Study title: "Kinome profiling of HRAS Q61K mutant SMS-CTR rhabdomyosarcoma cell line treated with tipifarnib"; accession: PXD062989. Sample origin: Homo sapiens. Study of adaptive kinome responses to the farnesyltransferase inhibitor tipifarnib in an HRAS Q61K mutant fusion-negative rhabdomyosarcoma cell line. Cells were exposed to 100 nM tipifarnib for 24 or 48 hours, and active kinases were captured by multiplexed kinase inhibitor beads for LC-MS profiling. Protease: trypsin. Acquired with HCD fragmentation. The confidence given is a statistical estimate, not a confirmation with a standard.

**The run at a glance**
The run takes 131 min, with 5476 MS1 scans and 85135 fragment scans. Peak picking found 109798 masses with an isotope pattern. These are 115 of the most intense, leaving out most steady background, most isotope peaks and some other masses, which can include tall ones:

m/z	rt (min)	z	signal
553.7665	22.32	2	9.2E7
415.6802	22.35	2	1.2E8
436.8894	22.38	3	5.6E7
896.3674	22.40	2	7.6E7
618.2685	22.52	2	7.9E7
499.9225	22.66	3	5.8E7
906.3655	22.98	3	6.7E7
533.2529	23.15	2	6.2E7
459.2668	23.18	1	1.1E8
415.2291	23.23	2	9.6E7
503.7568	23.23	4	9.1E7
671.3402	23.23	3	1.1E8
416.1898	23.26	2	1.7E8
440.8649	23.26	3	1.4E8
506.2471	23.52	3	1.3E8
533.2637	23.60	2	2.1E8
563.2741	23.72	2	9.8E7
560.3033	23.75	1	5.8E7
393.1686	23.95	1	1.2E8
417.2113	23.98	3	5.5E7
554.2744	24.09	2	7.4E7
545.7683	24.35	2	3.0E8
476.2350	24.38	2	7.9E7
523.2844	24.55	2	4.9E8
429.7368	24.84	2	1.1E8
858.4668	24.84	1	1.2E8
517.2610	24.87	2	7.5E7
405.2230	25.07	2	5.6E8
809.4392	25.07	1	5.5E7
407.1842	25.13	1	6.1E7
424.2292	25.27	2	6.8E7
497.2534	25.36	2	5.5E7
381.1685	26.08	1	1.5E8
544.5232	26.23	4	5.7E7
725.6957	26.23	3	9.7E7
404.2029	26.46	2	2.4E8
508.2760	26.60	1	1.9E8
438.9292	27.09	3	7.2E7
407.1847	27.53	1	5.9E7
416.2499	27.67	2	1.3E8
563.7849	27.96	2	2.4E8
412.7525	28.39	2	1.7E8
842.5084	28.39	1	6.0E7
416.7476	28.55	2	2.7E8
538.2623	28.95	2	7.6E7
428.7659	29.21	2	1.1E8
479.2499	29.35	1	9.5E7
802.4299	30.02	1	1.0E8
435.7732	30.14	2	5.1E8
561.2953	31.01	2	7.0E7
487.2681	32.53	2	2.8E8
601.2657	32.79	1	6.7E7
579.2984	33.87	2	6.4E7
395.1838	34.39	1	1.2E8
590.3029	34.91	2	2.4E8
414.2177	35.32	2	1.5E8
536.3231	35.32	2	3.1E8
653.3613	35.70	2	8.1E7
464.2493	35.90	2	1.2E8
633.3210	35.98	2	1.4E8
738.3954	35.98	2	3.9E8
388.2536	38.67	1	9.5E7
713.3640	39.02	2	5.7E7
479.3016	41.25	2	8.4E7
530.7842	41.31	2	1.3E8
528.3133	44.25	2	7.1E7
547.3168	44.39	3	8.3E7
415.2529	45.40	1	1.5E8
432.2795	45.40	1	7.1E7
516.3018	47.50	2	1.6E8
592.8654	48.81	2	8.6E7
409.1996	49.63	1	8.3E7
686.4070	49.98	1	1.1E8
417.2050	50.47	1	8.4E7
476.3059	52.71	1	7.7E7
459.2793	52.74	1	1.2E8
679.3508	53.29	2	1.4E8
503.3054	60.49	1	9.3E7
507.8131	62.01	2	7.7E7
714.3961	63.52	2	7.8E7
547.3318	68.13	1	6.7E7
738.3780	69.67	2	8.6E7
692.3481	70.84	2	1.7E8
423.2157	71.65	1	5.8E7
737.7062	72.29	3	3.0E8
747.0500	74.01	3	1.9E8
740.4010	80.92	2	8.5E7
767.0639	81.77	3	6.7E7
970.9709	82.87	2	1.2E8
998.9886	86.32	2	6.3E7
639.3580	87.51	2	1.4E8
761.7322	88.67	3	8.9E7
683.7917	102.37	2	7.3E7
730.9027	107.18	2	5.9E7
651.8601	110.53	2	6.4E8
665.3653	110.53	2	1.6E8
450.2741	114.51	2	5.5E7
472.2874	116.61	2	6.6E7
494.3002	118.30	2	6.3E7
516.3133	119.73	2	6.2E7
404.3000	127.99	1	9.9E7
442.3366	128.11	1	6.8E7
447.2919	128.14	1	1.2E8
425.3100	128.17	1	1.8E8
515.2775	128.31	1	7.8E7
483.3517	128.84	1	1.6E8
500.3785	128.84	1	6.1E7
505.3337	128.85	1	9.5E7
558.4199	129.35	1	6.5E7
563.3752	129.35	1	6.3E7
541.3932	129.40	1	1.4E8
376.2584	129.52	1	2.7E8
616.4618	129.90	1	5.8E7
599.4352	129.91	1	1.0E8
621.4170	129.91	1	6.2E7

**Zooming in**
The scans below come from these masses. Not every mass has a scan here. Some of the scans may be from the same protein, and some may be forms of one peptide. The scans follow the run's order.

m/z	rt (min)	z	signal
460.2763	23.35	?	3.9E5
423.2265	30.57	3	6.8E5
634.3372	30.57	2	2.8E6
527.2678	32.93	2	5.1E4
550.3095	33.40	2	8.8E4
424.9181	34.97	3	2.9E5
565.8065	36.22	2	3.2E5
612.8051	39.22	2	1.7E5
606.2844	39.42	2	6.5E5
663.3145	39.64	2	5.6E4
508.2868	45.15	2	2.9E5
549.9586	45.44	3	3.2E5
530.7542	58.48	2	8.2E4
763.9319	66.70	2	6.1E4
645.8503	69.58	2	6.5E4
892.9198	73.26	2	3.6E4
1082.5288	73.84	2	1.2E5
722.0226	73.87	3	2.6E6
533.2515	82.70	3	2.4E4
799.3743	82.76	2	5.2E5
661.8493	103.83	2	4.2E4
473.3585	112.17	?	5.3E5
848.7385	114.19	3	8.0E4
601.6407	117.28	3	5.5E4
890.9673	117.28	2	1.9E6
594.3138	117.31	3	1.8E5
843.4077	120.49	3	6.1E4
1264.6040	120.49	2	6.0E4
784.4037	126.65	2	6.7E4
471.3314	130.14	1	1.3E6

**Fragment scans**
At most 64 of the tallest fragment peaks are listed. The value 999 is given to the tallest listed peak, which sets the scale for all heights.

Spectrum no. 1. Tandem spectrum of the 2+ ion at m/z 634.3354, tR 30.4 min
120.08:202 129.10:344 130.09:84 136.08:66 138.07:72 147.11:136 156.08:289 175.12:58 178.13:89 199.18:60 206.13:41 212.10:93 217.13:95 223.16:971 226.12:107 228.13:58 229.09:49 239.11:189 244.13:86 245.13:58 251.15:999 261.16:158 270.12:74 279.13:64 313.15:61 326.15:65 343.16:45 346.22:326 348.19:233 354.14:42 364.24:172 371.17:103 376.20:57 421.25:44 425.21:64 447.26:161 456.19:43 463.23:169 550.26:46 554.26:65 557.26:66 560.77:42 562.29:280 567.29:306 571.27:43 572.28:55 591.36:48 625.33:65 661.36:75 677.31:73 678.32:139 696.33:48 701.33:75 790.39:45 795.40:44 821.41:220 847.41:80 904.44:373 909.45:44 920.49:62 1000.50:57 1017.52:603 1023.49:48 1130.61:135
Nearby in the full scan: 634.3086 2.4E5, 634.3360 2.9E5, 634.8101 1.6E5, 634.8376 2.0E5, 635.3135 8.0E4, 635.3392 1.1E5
Possible sequences:
#1 HLIGGLDDVSNK | 99%
Assigned peaks:
129.10 y1-H2O+
130.09 y1-NH3+
147.11 y1+
223.16 a2+
228.13 internal IGG
244.13 y2-NH3+
251.15 b2+
261.16 y2+
343.16 internal GGLD
346.22 b3-H2O+
348.19 y3+
364.24 b3+
421.25 b4+
447.26 y4+
591.36 b6+
625.33 precursor-H2O++
677.31 y6+
790.39 y7+
821.41 b8+
847.41 y8+
904.44 y9+
920.49 b9+
1000.50 y10-NH3+
1017.52 y10+
1130.61 y11+

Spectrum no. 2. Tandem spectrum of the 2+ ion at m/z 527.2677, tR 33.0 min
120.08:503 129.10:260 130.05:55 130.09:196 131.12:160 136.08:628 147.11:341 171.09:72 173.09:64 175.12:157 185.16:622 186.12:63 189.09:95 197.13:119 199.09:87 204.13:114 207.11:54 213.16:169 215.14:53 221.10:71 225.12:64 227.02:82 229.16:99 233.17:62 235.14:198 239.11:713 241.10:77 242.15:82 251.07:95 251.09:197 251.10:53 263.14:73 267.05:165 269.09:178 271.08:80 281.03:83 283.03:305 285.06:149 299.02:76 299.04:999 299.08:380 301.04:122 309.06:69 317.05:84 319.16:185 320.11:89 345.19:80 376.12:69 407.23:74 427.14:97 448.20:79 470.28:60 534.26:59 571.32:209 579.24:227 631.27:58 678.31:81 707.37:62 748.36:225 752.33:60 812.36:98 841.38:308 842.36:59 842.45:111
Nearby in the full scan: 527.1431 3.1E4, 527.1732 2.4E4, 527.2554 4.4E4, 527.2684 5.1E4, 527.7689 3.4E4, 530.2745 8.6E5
Possible sequences:
#1 LVYVMEDGK | 99%
Assigned peaks:
129.10 y1-H2O+
130.09 y1-NH3+
136.08 immonium Y
147.11 y1+
185.16 a2+
186.12 y2-H2O+
204.13 y2+
213.16 b2+
319.16 y3+
376.12 internal MED
448.20 y4+
579.24 y5+
678.31 y6+
841.38 y7+

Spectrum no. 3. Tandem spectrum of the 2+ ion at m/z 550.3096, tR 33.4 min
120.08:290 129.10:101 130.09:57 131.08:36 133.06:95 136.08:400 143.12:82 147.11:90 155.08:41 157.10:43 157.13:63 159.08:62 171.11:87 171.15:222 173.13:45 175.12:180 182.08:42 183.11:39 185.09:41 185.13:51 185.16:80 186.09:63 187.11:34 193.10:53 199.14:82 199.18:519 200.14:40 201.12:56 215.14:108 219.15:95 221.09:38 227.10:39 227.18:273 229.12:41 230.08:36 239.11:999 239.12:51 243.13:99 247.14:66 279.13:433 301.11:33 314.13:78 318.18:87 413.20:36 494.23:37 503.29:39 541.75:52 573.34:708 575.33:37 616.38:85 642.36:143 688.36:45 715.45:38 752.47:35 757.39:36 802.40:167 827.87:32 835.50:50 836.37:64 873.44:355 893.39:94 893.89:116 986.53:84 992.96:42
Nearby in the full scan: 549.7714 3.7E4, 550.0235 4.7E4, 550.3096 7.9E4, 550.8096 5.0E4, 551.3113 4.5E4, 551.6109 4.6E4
Possible sequences:
#1 LLANDPTSLR | 99%
Assigned peaks:
175.12 y1+
199.18 a2+
227.18 b2+
301.11 internal AND
314.13 internal DPT
573.34 y5+
688.36 y6+
802.40 y7+
873.44 y8+
986.53 y9+

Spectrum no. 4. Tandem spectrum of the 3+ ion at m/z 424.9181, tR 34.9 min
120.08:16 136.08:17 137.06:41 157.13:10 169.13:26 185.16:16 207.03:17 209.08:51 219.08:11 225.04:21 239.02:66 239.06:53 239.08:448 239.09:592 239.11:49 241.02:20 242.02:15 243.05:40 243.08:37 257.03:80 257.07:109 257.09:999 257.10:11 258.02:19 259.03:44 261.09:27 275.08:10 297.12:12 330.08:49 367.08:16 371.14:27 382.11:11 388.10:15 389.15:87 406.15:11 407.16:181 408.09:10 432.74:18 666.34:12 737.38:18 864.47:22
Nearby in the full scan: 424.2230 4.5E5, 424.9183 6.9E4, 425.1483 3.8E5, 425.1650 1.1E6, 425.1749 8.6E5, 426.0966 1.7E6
Possible sequences: no reliable match

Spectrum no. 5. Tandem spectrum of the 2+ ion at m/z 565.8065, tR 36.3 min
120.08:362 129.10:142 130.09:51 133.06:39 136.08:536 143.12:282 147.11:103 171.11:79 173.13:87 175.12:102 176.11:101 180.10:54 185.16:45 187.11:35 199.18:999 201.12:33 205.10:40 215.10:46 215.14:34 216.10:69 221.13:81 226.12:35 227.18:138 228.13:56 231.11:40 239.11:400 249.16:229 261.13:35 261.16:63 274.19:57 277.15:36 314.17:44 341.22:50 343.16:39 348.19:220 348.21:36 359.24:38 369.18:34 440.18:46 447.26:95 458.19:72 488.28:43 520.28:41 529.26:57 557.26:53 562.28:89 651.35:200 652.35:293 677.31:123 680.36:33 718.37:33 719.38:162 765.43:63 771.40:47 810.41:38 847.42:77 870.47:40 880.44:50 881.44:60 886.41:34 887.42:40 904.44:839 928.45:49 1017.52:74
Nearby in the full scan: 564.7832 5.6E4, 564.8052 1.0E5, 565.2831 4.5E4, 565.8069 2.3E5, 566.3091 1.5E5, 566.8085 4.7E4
Against scan 1, this peptide measures about 137.06 Da lighter. Recurring here: scan 1's y1+, y2+, y3+, y4+, y6+, y8+, y9+ and y10+. Moved by the same mass: scan 1's b3+ to 227.18 (b2+ here).
Possible sequences:
#1 LIGGLDDVSNK | 99%
Assigned peaks:
129.10 y1-H2O+
130.09 y1-NH3+
147.11 y1+
199.18 a2+
227.18 b2+
228.13 internal IGG
261.16 y2+
341.22 b4+
343.16 internal GGLD
348.19 y3+
447.26 y4+
562.28 y5+
677.31 y6+
847.42 y8+
887.42 y9-NH3+
904.44 y9+
1017.52 y10+

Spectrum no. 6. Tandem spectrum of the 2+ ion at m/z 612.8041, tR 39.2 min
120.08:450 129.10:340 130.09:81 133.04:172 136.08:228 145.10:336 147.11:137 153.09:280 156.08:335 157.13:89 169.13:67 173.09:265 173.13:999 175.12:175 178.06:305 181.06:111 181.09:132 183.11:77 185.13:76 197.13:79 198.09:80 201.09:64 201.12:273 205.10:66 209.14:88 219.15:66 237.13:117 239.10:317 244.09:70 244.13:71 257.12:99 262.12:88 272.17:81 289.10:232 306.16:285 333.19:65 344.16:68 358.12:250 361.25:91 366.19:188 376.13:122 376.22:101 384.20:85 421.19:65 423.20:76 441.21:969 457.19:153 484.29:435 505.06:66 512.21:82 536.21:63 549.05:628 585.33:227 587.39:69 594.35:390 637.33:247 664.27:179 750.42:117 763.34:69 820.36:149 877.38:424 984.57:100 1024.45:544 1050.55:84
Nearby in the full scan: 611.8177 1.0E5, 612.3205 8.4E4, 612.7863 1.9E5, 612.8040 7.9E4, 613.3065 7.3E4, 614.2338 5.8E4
Possible sequences:
#1 C[Carbamidomethyl]QSVLPVPSTH | 99%
Assigned peaks:
133.04 a1+
156.08 y1+
257.12 y2+
289.10 b2+
344.16 y3+
358.12 b3-H2O+
376.13 b3+
423.20 y4-H2O+
441.21 y4+
457.19 b4-H2O+
637.33 y6+
750.42 y7+

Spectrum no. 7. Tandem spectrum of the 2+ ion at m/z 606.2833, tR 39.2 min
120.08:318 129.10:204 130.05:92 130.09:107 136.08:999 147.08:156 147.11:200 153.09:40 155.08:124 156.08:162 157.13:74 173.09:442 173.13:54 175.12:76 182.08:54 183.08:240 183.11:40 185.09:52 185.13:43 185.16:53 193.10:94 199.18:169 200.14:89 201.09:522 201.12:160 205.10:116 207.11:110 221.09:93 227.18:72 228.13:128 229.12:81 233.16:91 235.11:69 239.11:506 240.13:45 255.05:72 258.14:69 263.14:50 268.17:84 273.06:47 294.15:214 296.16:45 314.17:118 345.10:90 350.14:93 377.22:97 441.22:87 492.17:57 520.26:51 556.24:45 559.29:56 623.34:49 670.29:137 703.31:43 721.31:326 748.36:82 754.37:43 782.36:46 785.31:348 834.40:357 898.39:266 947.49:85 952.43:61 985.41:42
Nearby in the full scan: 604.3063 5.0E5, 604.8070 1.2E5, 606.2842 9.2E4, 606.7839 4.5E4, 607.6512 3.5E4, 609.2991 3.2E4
Possible sequences:
#1 EAILDNDFM[Oxidation]K | 99%
Assigned peaks:
120.08 immonium F
129.10 y1-H2O+
130.09 y1-NH3+
147.11 y1+
173.09 a2+
183.08 b2-H2O+
201.09 b2+
294.15 y2+
296.16 b3-H2O+
314.17 b3+
345.10 internal DND
377.22 y3-CH4SO+
441.22 y3+
492.17 internal DNDF
556.24 y4+
670.29 y5+
721.31 y6-CH4SO+
785.31 y6+
834.40 y7-CH4SO+
898.39 y7+
947.49 y8-CH4SO+

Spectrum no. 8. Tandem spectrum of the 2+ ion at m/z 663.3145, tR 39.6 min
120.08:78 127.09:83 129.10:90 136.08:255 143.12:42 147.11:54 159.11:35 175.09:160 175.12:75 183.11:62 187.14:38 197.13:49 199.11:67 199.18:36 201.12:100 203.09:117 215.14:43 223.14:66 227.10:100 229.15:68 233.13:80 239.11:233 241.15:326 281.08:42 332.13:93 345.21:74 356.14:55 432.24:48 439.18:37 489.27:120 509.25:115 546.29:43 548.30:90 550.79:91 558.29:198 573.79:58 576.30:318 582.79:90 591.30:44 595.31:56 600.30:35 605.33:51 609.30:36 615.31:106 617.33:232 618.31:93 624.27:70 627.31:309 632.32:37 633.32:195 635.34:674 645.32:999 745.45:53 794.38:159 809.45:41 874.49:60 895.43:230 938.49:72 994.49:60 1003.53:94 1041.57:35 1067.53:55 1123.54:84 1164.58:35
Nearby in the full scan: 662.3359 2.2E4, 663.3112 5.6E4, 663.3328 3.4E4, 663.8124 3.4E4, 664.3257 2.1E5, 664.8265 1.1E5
Possible sequences:
#1 AMEVTGLDGNYR | 99%
Assigned peaks:
136.08 immonium Y
175.09 a2+
175.12 y1+
203.09 b2+
332.13 b3+
509.25 y4+
624.27 y5+
794.38 y7+
895.43 y8+
994.49 y9+
1123.54 y10+

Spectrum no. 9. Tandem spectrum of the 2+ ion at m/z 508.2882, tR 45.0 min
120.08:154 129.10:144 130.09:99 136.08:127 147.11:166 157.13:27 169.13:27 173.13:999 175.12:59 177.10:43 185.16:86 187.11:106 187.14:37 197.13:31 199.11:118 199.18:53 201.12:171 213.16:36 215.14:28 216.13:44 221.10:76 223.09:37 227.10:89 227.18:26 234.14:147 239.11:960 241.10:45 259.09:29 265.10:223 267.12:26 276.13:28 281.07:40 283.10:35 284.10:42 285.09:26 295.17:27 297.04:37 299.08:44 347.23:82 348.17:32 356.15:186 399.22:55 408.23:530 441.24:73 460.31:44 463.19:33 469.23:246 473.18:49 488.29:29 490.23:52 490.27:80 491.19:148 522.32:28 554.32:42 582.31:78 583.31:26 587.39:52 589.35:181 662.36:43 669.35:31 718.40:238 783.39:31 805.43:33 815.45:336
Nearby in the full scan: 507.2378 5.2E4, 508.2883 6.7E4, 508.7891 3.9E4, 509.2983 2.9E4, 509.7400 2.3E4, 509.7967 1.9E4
Possible sequences:
#1 SLPEEILSK | 99%
Assigned peaks:
129.10 y1-H2O+
130.09 y1-NH3+
147.11 y1+
173.13 a2+
199.11 internal PE-CO
199.18 internal IL-CO
201.12 b2+
216.13 y2-H2O+
227.10 internal PE
227.18 internal IL
234.14 y2+
259.09 internal EE
347.23 y3+
356.15 internal PEE
399.22 y7-H2O++
408.23 y7++
460.31 y4+
469.23 internal LPEE
582.31 internal PEEIL
589.35 y5+
718.40 y6+
815.45 y7+

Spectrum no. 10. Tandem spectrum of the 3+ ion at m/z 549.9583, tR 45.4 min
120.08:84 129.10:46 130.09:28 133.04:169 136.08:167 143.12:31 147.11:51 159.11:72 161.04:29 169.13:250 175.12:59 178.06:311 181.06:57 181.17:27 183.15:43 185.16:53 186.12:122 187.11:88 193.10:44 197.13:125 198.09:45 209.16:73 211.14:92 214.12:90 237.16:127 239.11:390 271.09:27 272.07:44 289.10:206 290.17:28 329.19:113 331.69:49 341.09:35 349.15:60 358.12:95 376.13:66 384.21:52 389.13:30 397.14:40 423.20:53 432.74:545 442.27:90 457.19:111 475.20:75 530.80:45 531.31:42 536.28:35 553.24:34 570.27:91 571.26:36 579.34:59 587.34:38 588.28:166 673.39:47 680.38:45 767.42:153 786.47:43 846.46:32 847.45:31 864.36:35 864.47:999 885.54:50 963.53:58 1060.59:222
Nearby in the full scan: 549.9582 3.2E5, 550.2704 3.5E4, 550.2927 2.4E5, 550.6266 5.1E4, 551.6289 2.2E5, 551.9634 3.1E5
Relative to scan 6, this peptide measures about 423.26 Da heavier. Shared peaks include scan 6's b2+ and b3+. Shifted by that mass: that scan's y1+ to 579.34 (y5+ here), y2+ to 680.38 (y6+ here), y3+ to 767.42 (y7+ here), y4+ to 864.47 (y8+ here), y6+ to 1060.59 (y10+ here).
Possible sequences:
#1 C[Carbamidomethyl]QSVLPVPSTHIGPR | 99%
Assigned peaks:
133.04 a1+
159.11 internal SV-CO
169.13 internal PV-CO
175.12 y1+
183.15 internal LP-CO
187.11 internal SV
197.13 internal PV
211.14 internal LP
271.09 b2-H2O+
272.07 b2-NH3+
289.10 b2+
290.17 y5++
329.19 y3+
331.69 y6-H2O++
358.12 b3-H2O+
376.13 b3+
384.21 y7++
423.20 internal PSTH
432.74 y8++
442.27 y4+
457.19 b4-H2O+
475.20 b4+
530.80 y10++
536.28 internal PSTHI
570.27 b5-H2O+
579.34 y5+
587.34 y11++
588.28 b5+
680.38 y6+
767.42 y7+
846.46 y8-H2O+
864.47 y8+
963.53 y9+
1060.59 y10+

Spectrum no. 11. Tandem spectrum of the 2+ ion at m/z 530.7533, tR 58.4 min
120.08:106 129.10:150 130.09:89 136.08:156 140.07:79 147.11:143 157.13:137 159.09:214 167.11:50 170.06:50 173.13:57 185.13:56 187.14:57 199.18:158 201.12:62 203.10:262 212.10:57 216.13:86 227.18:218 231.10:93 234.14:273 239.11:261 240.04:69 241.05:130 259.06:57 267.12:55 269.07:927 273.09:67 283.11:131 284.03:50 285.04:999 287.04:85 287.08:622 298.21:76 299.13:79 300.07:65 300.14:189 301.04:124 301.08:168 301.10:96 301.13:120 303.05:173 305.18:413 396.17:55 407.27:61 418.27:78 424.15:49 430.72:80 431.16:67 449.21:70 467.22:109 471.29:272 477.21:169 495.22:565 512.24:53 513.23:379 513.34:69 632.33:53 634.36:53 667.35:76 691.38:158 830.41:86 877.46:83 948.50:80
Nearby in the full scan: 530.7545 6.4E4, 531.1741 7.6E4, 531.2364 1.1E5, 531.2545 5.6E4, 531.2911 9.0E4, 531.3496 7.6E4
Possible sequences:
#1 TEYMEFLK | 65%
Assigned peaks:
120.08 immonium F
129.10 y1-H2O+
130.09 y1-NH3+
136.08 immonium Y
147.11 y1+
203.10 a2+
231.10 b2+
407.27 y3+
667.35 y5+
830.41 y6+

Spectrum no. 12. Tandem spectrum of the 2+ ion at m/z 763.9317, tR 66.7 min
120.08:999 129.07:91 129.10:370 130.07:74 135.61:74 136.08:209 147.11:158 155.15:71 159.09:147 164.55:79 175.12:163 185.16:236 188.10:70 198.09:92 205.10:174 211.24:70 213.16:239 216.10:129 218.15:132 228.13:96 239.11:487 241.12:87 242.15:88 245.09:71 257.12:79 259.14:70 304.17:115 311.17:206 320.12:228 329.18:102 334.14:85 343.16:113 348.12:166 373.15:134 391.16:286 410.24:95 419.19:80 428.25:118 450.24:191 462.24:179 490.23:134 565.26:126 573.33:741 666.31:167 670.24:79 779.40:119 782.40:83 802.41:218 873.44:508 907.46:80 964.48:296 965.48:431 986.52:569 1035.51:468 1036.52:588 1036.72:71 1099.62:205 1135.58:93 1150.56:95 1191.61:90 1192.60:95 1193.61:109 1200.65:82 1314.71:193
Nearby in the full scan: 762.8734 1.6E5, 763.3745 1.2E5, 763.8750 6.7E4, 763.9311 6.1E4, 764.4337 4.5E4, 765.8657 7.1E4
Against scan 3, this peptide measures about 427.24 Da heavier. Recurring here: scan 3's y1+, y5+, y7+, y8+ and y9+.
Possible sequences:
#1 LVNTLLANDPTSLR | 99%
Assigned peaks:
175.12 y1+
185.16 a2+
213.16 b2+
311.17 internal NTL-H2O
329.18 internal NTL
410.24 b4-H2O+
428.25 b4+
573.33 y5+
802.41 y7+
873.44 y8+
986.52 y9+
1099.62 y10+
1135.58 b11-NH3+
1200.65 y11+
1314.71 y12+

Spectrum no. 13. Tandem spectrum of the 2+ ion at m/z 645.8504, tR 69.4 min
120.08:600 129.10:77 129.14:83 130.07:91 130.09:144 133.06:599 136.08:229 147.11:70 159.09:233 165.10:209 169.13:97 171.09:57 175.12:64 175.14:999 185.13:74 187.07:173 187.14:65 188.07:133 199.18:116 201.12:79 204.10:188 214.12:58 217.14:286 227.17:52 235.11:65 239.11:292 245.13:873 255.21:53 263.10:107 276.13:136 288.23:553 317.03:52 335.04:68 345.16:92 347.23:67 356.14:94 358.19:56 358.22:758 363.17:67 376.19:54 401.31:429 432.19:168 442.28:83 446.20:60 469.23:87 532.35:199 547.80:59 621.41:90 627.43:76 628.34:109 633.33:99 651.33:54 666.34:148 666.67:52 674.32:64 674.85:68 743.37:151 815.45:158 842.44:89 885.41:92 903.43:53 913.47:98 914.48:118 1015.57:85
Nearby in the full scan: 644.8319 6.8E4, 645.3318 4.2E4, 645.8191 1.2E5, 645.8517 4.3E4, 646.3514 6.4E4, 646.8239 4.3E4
Against scan 9, this peptide measures about 275.12 Da heavier. Shared peaks include scan 9's y1+, y3+ and y7+.
Possible sequences:
#1 FQSLPEEILSK | 60%
Assigned peaks:
120.08 immonium F
129.10 y1-H2O+
130.09 y1-NH3+
147.11 y1+
276.13 b2+
345.16 b3-H2O+
347.23 y3+
363.17 b3+
815.45 y7+
1015.57 y9+

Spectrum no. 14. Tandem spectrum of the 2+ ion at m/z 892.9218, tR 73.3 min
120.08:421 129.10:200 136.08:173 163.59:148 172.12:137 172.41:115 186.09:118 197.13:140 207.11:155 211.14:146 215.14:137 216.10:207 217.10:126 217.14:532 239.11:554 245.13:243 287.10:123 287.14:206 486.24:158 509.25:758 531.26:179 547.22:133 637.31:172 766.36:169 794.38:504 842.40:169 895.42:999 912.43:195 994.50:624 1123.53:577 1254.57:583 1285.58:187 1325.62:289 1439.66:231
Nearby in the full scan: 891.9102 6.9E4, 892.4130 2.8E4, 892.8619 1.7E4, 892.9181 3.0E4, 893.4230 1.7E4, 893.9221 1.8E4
Compared with scan 8, the neutral mass is about 459.21 Da heavier. The peaks in common include scan 8's y4+, y7+, y8+, y9+ and y10+.
Possible sequences:
#1 MLTNAMEVTGLDGNYR | 99%
Assigned peaks:
136.08 immonium Y
186.09 internal NA
197.13 internal LT-H2O
215.14 internal LT
216.10 internal TN
217.14 a2+
245.13 b2+
287.14 internal TNA
509.25 y4+
531.26 b5+
794.38 y7+
895.42 y8+
994.50 y9+
1123.53 y10+
1254.57 y11+
1325.62 y12+
1439.66 y13+

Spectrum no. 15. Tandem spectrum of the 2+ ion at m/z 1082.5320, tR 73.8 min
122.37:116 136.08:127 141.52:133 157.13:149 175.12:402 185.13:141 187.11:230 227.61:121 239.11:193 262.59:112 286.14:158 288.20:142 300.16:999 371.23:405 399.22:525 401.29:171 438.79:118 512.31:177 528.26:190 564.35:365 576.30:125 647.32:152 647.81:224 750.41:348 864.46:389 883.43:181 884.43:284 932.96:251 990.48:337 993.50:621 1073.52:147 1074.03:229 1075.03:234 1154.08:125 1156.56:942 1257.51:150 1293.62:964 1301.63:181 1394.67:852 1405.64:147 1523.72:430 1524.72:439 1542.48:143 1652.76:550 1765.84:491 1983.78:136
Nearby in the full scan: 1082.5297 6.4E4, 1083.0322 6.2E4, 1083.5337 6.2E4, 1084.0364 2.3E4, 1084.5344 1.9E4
Possible sequences:
#1 LADVLEETHYENGEYIIR | 99%
Assigned peaks:
136.08 immonium Y
157.13 a2+
175.12 y1+
185.13 b2+
286.14 internal ADV
288.20 y2+
300.16 b3+
371.23 a4+
399.22 b4+
401.29 y3+
512.31 b5+
564.35 y4+
647.32 y10++
647.81 y10++ iso1
750.41 y6+
864.46 y7+
883.43 y14++
932.96 y15++
990.48 y16++
993.50 y8+
1073.52 precursor-H2O++
1074.03 precursor-NH3++
1156.56 y9+
1293.62 y10+
1394.67 y11+
1523.72 y12+
1524.72 y12+ iso1
1652.76 y13+
1765.84 y14+

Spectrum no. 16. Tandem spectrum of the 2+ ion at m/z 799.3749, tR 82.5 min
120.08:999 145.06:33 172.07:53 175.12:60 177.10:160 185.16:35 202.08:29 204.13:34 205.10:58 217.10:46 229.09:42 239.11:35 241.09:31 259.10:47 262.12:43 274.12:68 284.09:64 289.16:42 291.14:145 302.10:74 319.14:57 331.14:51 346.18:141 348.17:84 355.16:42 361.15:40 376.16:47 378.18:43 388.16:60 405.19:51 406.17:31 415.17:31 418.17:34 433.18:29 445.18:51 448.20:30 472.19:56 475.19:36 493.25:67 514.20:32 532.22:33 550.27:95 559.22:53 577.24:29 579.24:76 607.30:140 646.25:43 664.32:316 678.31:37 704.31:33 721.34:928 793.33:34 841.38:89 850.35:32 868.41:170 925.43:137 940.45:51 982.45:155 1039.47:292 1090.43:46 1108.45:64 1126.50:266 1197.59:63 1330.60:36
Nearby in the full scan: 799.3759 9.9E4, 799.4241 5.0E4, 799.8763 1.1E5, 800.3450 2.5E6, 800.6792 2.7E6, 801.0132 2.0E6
Against scan 2, the neutral mass is about 544.21 Da heavier. Shared peaks include that scan's y2+, y4+, y5+, y6+ and y7+.
Possible sequences:
#1 EGDVGSLVYVMEDGK | 90%
Assigned peaks:
204.13 y2+
284.09 b3-H2O+
302.10 b3+
448.20 y4+
579.24 y5+
678.31 y6+
841.38 y7+
940.45 y8+
1197.59 y11+
Probable co-eluting peptide: GGGFGGGSSFGGGSGFSGGGFGGGGFGGGR/3 at m/z 800.34, with b3+ 172.07, y1+ 175.12, y3+ 289.16, b4+ 319.14, y4+ 346.18, b5+ 376.16, b6+ 433.18, y5+ 493.25, y6+ 550.27, b8+ 577.24, y7+ 607.30, y8+ 664.32, y9+ 721.34, y10+ 868.41, y11+ 925.43, y12+ 982.45, y13+ 1039.47, y14+ 1126.50, y16+ 1330.60

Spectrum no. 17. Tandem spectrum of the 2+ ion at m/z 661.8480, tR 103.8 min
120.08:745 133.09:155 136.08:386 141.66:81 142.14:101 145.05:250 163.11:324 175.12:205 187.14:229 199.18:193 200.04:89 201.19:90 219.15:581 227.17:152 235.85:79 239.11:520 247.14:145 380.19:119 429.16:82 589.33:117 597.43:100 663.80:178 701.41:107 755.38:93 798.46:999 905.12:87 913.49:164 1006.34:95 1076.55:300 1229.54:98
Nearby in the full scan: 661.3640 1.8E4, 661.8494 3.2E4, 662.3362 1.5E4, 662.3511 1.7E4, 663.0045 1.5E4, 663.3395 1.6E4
Possible sequences:
#1 FVYDPLLNWR | 99%
Assigned peaks:
120.08 immonium F
136.08 immonium Y
175.12 y1+
199.18 internal LL-CO
219.15 a2+
227.17 internal LL
247.14 b2+
701.41 y5+
798.46 y6+
913.49 y7+
1076.55 y8+

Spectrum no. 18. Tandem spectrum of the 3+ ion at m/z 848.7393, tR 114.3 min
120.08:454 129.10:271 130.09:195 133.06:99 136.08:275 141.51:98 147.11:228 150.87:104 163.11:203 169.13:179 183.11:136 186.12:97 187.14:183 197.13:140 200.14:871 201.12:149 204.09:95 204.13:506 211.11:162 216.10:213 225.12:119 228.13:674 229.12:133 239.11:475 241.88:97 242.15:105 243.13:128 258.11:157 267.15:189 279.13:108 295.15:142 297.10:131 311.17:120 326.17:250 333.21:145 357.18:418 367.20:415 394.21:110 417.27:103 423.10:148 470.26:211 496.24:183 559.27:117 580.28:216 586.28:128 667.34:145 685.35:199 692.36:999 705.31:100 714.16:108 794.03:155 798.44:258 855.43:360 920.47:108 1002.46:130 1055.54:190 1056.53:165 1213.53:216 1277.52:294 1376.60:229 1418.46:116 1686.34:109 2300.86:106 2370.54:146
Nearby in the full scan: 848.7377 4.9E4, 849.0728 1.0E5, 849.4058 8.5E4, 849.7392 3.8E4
Possible sequences:
#1 NLELSQIQEIVDC[Carbamidomethyl]M[Oxidation]YPVEYGK | 99%
Assigned peaks:
129.10 y1-H2O+
130.09 y1-NH3+
136.08 immonium Y
147.11 y1+
169.13 internal PV-CO
183.11 internal LS-H2O
186.12 y2-H2O+
197.13 internal PV
200.14 a2+
201.12 internal LS
204.13 y2+
211.11 b2-NH3+
216.10 internal SQ
225.12 internal LE-H2O
228.13 b2+
229.12 internal VE
242.15 internal QI
243.13 internal LE
258.11 internal QE
326.17 internal PVE
357.18 b3+
367.20 y3+
423.10 internal DC[Carbamidomethyl]M[Oxidation]
470.26 b4+
496.24 y4+
667.34 b6-H2O+
685.35 b6+
692.36 y6+
798.44 b7+
855.43 y7+
1002.46 y8+
1055.54 b9+
1213.53 y10-CH4SO+
1277.52 y10+
1376.60 y11+

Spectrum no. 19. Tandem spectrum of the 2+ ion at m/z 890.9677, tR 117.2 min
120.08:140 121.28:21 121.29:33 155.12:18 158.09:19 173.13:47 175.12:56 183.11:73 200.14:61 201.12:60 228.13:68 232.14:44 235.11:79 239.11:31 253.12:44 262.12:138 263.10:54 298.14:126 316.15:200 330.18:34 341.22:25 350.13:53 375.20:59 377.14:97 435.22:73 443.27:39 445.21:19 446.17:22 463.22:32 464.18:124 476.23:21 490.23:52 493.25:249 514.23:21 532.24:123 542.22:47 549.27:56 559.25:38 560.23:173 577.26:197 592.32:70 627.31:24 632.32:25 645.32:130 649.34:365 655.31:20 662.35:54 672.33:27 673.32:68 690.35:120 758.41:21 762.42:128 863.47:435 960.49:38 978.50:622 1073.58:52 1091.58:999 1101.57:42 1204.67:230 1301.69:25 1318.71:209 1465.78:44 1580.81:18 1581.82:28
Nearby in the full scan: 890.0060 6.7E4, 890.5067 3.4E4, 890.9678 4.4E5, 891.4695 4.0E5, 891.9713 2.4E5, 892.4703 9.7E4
Possible sequences:
#1 LSDFNIIDTLGVGGFGR | 99%
Assigned peaks:
120.08 immonium F
158.09 y1-NH3+
173.13 a2+
175.12 y1+
183.11 b2-H2O+
200.14 internal NI-CO
201.12 b2+
228.13 internal NI
232.14 y2+
235.11 internal DF-CO
262.12 internal FN
263.10 internal DF
298.14 b3-H2O+
316.15 b3+
341.22 internal NII
350.13 internal SDF
375.20 internal FNI
377.14 internal DFN
435.22 a4+
445.21 b4-H2O+
463.22 b4+
464.18 internal SDFN
476.23 y5-NH3+
490.23 internal DFNI
493.25 y5+
549.27 a5+
559.25 b5-H2O+
560.23 b5-NH3+
577.26 b5+
592.32 y6+
632.32 y7-NH3+
649.34 y7+
662.35 a6+
672.33 b6-H2O+
673.32 b6-NH3+
690.35 b6+
762.42 y8+
863.47 y9+
960.49 y10-H2O+
978.50 y10+
1073.58 y11-H2O+
1091.58 y11+
1204.67 y12+
1301.69 y13-NH3+
1318.71 y13+
1465.78 y14+
1580.81 y15+
1581.82 y15+ iso1

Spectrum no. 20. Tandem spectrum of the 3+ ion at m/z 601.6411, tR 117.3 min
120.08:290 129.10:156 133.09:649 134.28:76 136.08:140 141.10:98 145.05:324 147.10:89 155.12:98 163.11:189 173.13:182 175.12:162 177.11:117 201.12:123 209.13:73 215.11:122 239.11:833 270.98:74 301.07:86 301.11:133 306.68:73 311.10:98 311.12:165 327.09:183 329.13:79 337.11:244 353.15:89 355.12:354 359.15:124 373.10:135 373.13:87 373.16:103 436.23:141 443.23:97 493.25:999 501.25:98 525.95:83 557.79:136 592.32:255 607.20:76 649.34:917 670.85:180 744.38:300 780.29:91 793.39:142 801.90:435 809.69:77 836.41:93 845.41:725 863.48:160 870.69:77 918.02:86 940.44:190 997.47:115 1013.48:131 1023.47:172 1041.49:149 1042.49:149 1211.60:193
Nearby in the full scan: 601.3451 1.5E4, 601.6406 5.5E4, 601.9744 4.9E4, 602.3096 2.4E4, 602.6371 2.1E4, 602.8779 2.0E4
Relative to scan 19, the neutral mass is about 21.98 Da heavier. Recurring here: that scan's b2+, y1+, y5+, y6+, y7+ and y9+.
Possible sequences:
#1 LSDFNIIDTLGVGGFGR and a sodium ion in place of a proton (+21.982 Da), position not fixed by the fragments | 90%
Assigned peaks:
120.08 immonium F
173.13 a2+
175.12 y1+
201.12 b2+
215.11 y2-NH3+
436.23 y4+
493.25 y5+
592.32 y6+
649.34 y7+
670.85 y13++
744.38 y14++
793.39 y15-NH3++
801.90 y15++
836.41 y16-H2O++
845.41 y16++
863.48 y9+
940.44 b8+
1023.47 b9-H2O+
1041.49 b9+
1042.49 b9+ iso1
1211.60 b11+

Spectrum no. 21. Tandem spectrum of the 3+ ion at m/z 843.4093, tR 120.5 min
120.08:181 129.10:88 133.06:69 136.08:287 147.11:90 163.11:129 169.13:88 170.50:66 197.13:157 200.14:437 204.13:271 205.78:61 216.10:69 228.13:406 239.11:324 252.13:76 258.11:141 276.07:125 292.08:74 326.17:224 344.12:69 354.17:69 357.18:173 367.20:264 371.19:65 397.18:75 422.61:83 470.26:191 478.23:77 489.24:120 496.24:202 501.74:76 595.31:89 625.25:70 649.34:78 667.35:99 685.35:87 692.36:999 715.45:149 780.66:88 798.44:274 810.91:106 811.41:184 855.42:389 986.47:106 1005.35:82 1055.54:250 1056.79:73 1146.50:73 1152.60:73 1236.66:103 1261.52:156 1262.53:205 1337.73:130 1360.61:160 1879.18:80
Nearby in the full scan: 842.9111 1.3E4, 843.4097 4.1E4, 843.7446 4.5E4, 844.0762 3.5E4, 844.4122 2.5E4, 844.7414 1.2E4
Compared with scan 18, the neutral mass is about 15.99 Da lighter. The peaks in common include that scan's b7+, b9+, y1+, y2+, y3+, y4+, y6+ and y7+. Moved by the same mass: scan 18's y8+ to 986.47, y10+ to 1261.52, y11+ to 1360.61.
Possible sequences:
#1 NLELSQIQEIVDC[Carbamidomethyl]MYPVEYGK | 99%
Assigned peaks:
129.10 y1-H2O+
136.08 immonium Y
147.11 y1+
169.13 internal PV-CO
197.13 internal PV
200.14 a2+
204.13 y2+
216.10 internal SQ
228.13 b2+
258.11 internal QE
276.07 internal DC[Carbamidomethyl]
292.08 internal C[Carbamidomethyl]M
326.17 internal PVE
357.18 b3+
367.20 y3+
371.19 internal IQE
470.26 b4+
478.23 y4-H2O+
489.24 internal YPVE
496.24 y4+
595.31 y5+
667.35 b6-H2O+
685.35 b6+
692.36 y6+
798.44 b7+
855.42 y7+
986.47 y8+
1055.54 b9+
1146.50 y9+
1261.52 y10+
1262.53 y10+ iso1
1360.61 y11+

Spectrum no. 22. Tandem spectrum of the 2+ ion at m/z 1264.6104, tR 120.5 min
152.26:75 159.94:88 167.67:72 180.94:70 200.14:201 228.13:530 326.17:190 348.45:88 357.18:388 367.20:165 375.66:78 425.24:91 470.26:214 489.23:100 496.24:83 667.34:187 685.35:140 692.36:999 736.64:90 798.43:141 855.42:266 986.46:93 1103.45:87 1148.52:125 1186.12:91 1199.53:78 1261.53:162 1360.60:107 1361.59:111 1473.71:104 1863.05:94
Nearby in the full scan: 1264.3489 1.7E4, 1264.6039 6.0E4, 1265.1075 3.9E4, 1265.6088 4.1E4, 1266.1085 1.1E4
The same neutral mass as scan 21, at another charge and at about the same time. Recurring here: that scan's b7+, y3+, y4+, y6+, y7+, y8+, y10+ and y11+.
Possible sequences:
#1 NLELSQIQEIVDC[Carbamidomethyl]MYPVEYGK | 99%
Assigned peaks:
200.14 a2+
228.13 b2+
326.17 internal PVE
357.18 b3+
367.20 y3+
470.26 b4+
489.23 internal YPVE
496.24 y4+
667.34 b6-H2O+
685.35 b6+
692.36 y6+
798.43 b7+
855.42 y7+
986.46 y8+
1261.53 y10+
1360.60 y11+

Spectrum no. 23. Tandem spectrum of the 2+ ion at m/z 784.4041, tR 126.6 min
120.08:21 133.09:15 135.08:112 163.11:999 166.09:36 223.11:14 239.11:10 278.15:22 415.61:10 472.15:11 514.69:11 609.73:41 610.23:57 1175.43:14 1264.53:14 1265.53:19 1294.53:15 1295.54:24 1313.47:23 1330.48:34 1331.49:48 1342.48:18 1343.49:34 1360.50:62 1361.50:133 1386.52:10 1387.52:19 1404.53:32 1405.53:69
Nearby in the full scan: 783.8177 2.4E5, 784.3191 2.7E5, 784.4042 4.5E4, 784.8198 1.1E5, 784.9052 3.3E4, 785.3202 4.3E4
Possible sequences:
#1 LSDFNIIDTLGVGGF | 60%
Assigned peaks:
120.08 immonium F
166.09 y1+
223.11 y2+

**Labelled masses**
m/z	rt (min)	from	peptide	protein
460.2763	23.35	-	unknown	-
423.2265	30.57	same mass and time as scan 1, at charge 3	HLIGGLDDVSNK	PRKG1
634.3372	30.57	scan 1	HLIGGLDDVSNK	PRKG1
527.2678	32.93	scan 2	LVYVMEDGK	PRKG1
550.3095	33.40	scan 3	LLANDPTSLR	MTOR
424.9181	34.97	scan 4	unknown	-
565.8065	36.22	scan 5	LIGGLDDVSNK	PRKG1
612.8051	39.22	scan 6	C[Carbamidomethyl]QSVLPVPSTH	PRKG1
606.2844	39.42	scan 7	EAILDNDFM[Oxidation]K	PRKG1
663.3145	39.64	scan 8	AMEVTGLDGNYR	MTOR
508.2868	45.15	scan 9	SLPEEILSK	PRKG1
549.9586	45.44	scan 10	C[Carbamidomethyl]QSVLPVPSTHIGPR	PRKG1
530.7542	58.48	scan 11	TEYMEFLK (uncertain)	PRKG1, if the peptide is right
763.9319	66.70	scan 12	LVNTLLANDPTSLR	MTOR
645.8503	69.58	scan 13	FQSLPEEILSK (uncertain)	PRKG1, if the peptide is right
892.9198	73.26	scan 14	MLTNAMEVTGLDGNYR	MTOR
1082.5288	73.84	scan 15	LADVLEETHYENGEYIIR	PRKG1
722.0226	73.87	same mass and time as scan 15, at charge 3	LADVLEETHYENGEYIIR	PRKG1
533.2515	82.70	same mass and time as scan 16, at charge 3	EGDVGSLVYVMEDGK	PRKG1
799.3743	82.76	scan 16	EGDVGSLVYVMEDGK	PRKG1
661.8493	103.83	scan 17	FVYDPLLNWR	MTOR
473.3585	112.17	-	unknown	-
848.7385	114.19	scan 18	NLELSQIQEIVDC[Carbamidomethyl]M[Oxidation]YPVEYGK	PRKG1
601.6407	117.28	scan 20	LSDFNIIDTLGVGGFGR with a sodium ion in place of a proton (+21.982 Da); the site is not settled	PRKG1
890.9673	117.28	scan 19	LSDFNIIDTLGVGGFGR	PRKG1
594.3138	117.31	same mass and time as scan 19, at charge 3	LSDFNIIDTLGVGGFGR	PRKG1
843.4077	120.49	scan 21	NLELSQIQEIVDC[Carbamidomethyl]MYPVEYGK	PRKG1
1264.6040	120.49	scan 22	NLELSQIQEIVDC[Carbamidomethyl]MYPVEYGK	PRKG1
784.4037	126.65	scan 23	LSDFNIIDTLGVGGF (uncertain)	PRKG1, if the peptide is right
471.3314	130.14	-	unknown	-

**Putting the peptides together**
- Scans 1, 2, 5, 6, 7, 9, 10, 15, 16, 18, 19, 20, 21 and 22: 11 peptides of cGMP-dependent protein kinase 1 (PRKG1, Q13976). These scans cover residues 43-57, 96-126, 133-147, 224-250, 323-334 and 357-373 of its 671 residues. Scans 11, 13 and 23 may belong here too.
- Scans 3, 8, 12, 14 and 17: 5 peptides of Serine/threonine-protein kinase mTOR (MTOR, P42345). These scans cover residues 2204-2217, 2382-2397 and 2421-2430 of its 2549 residues.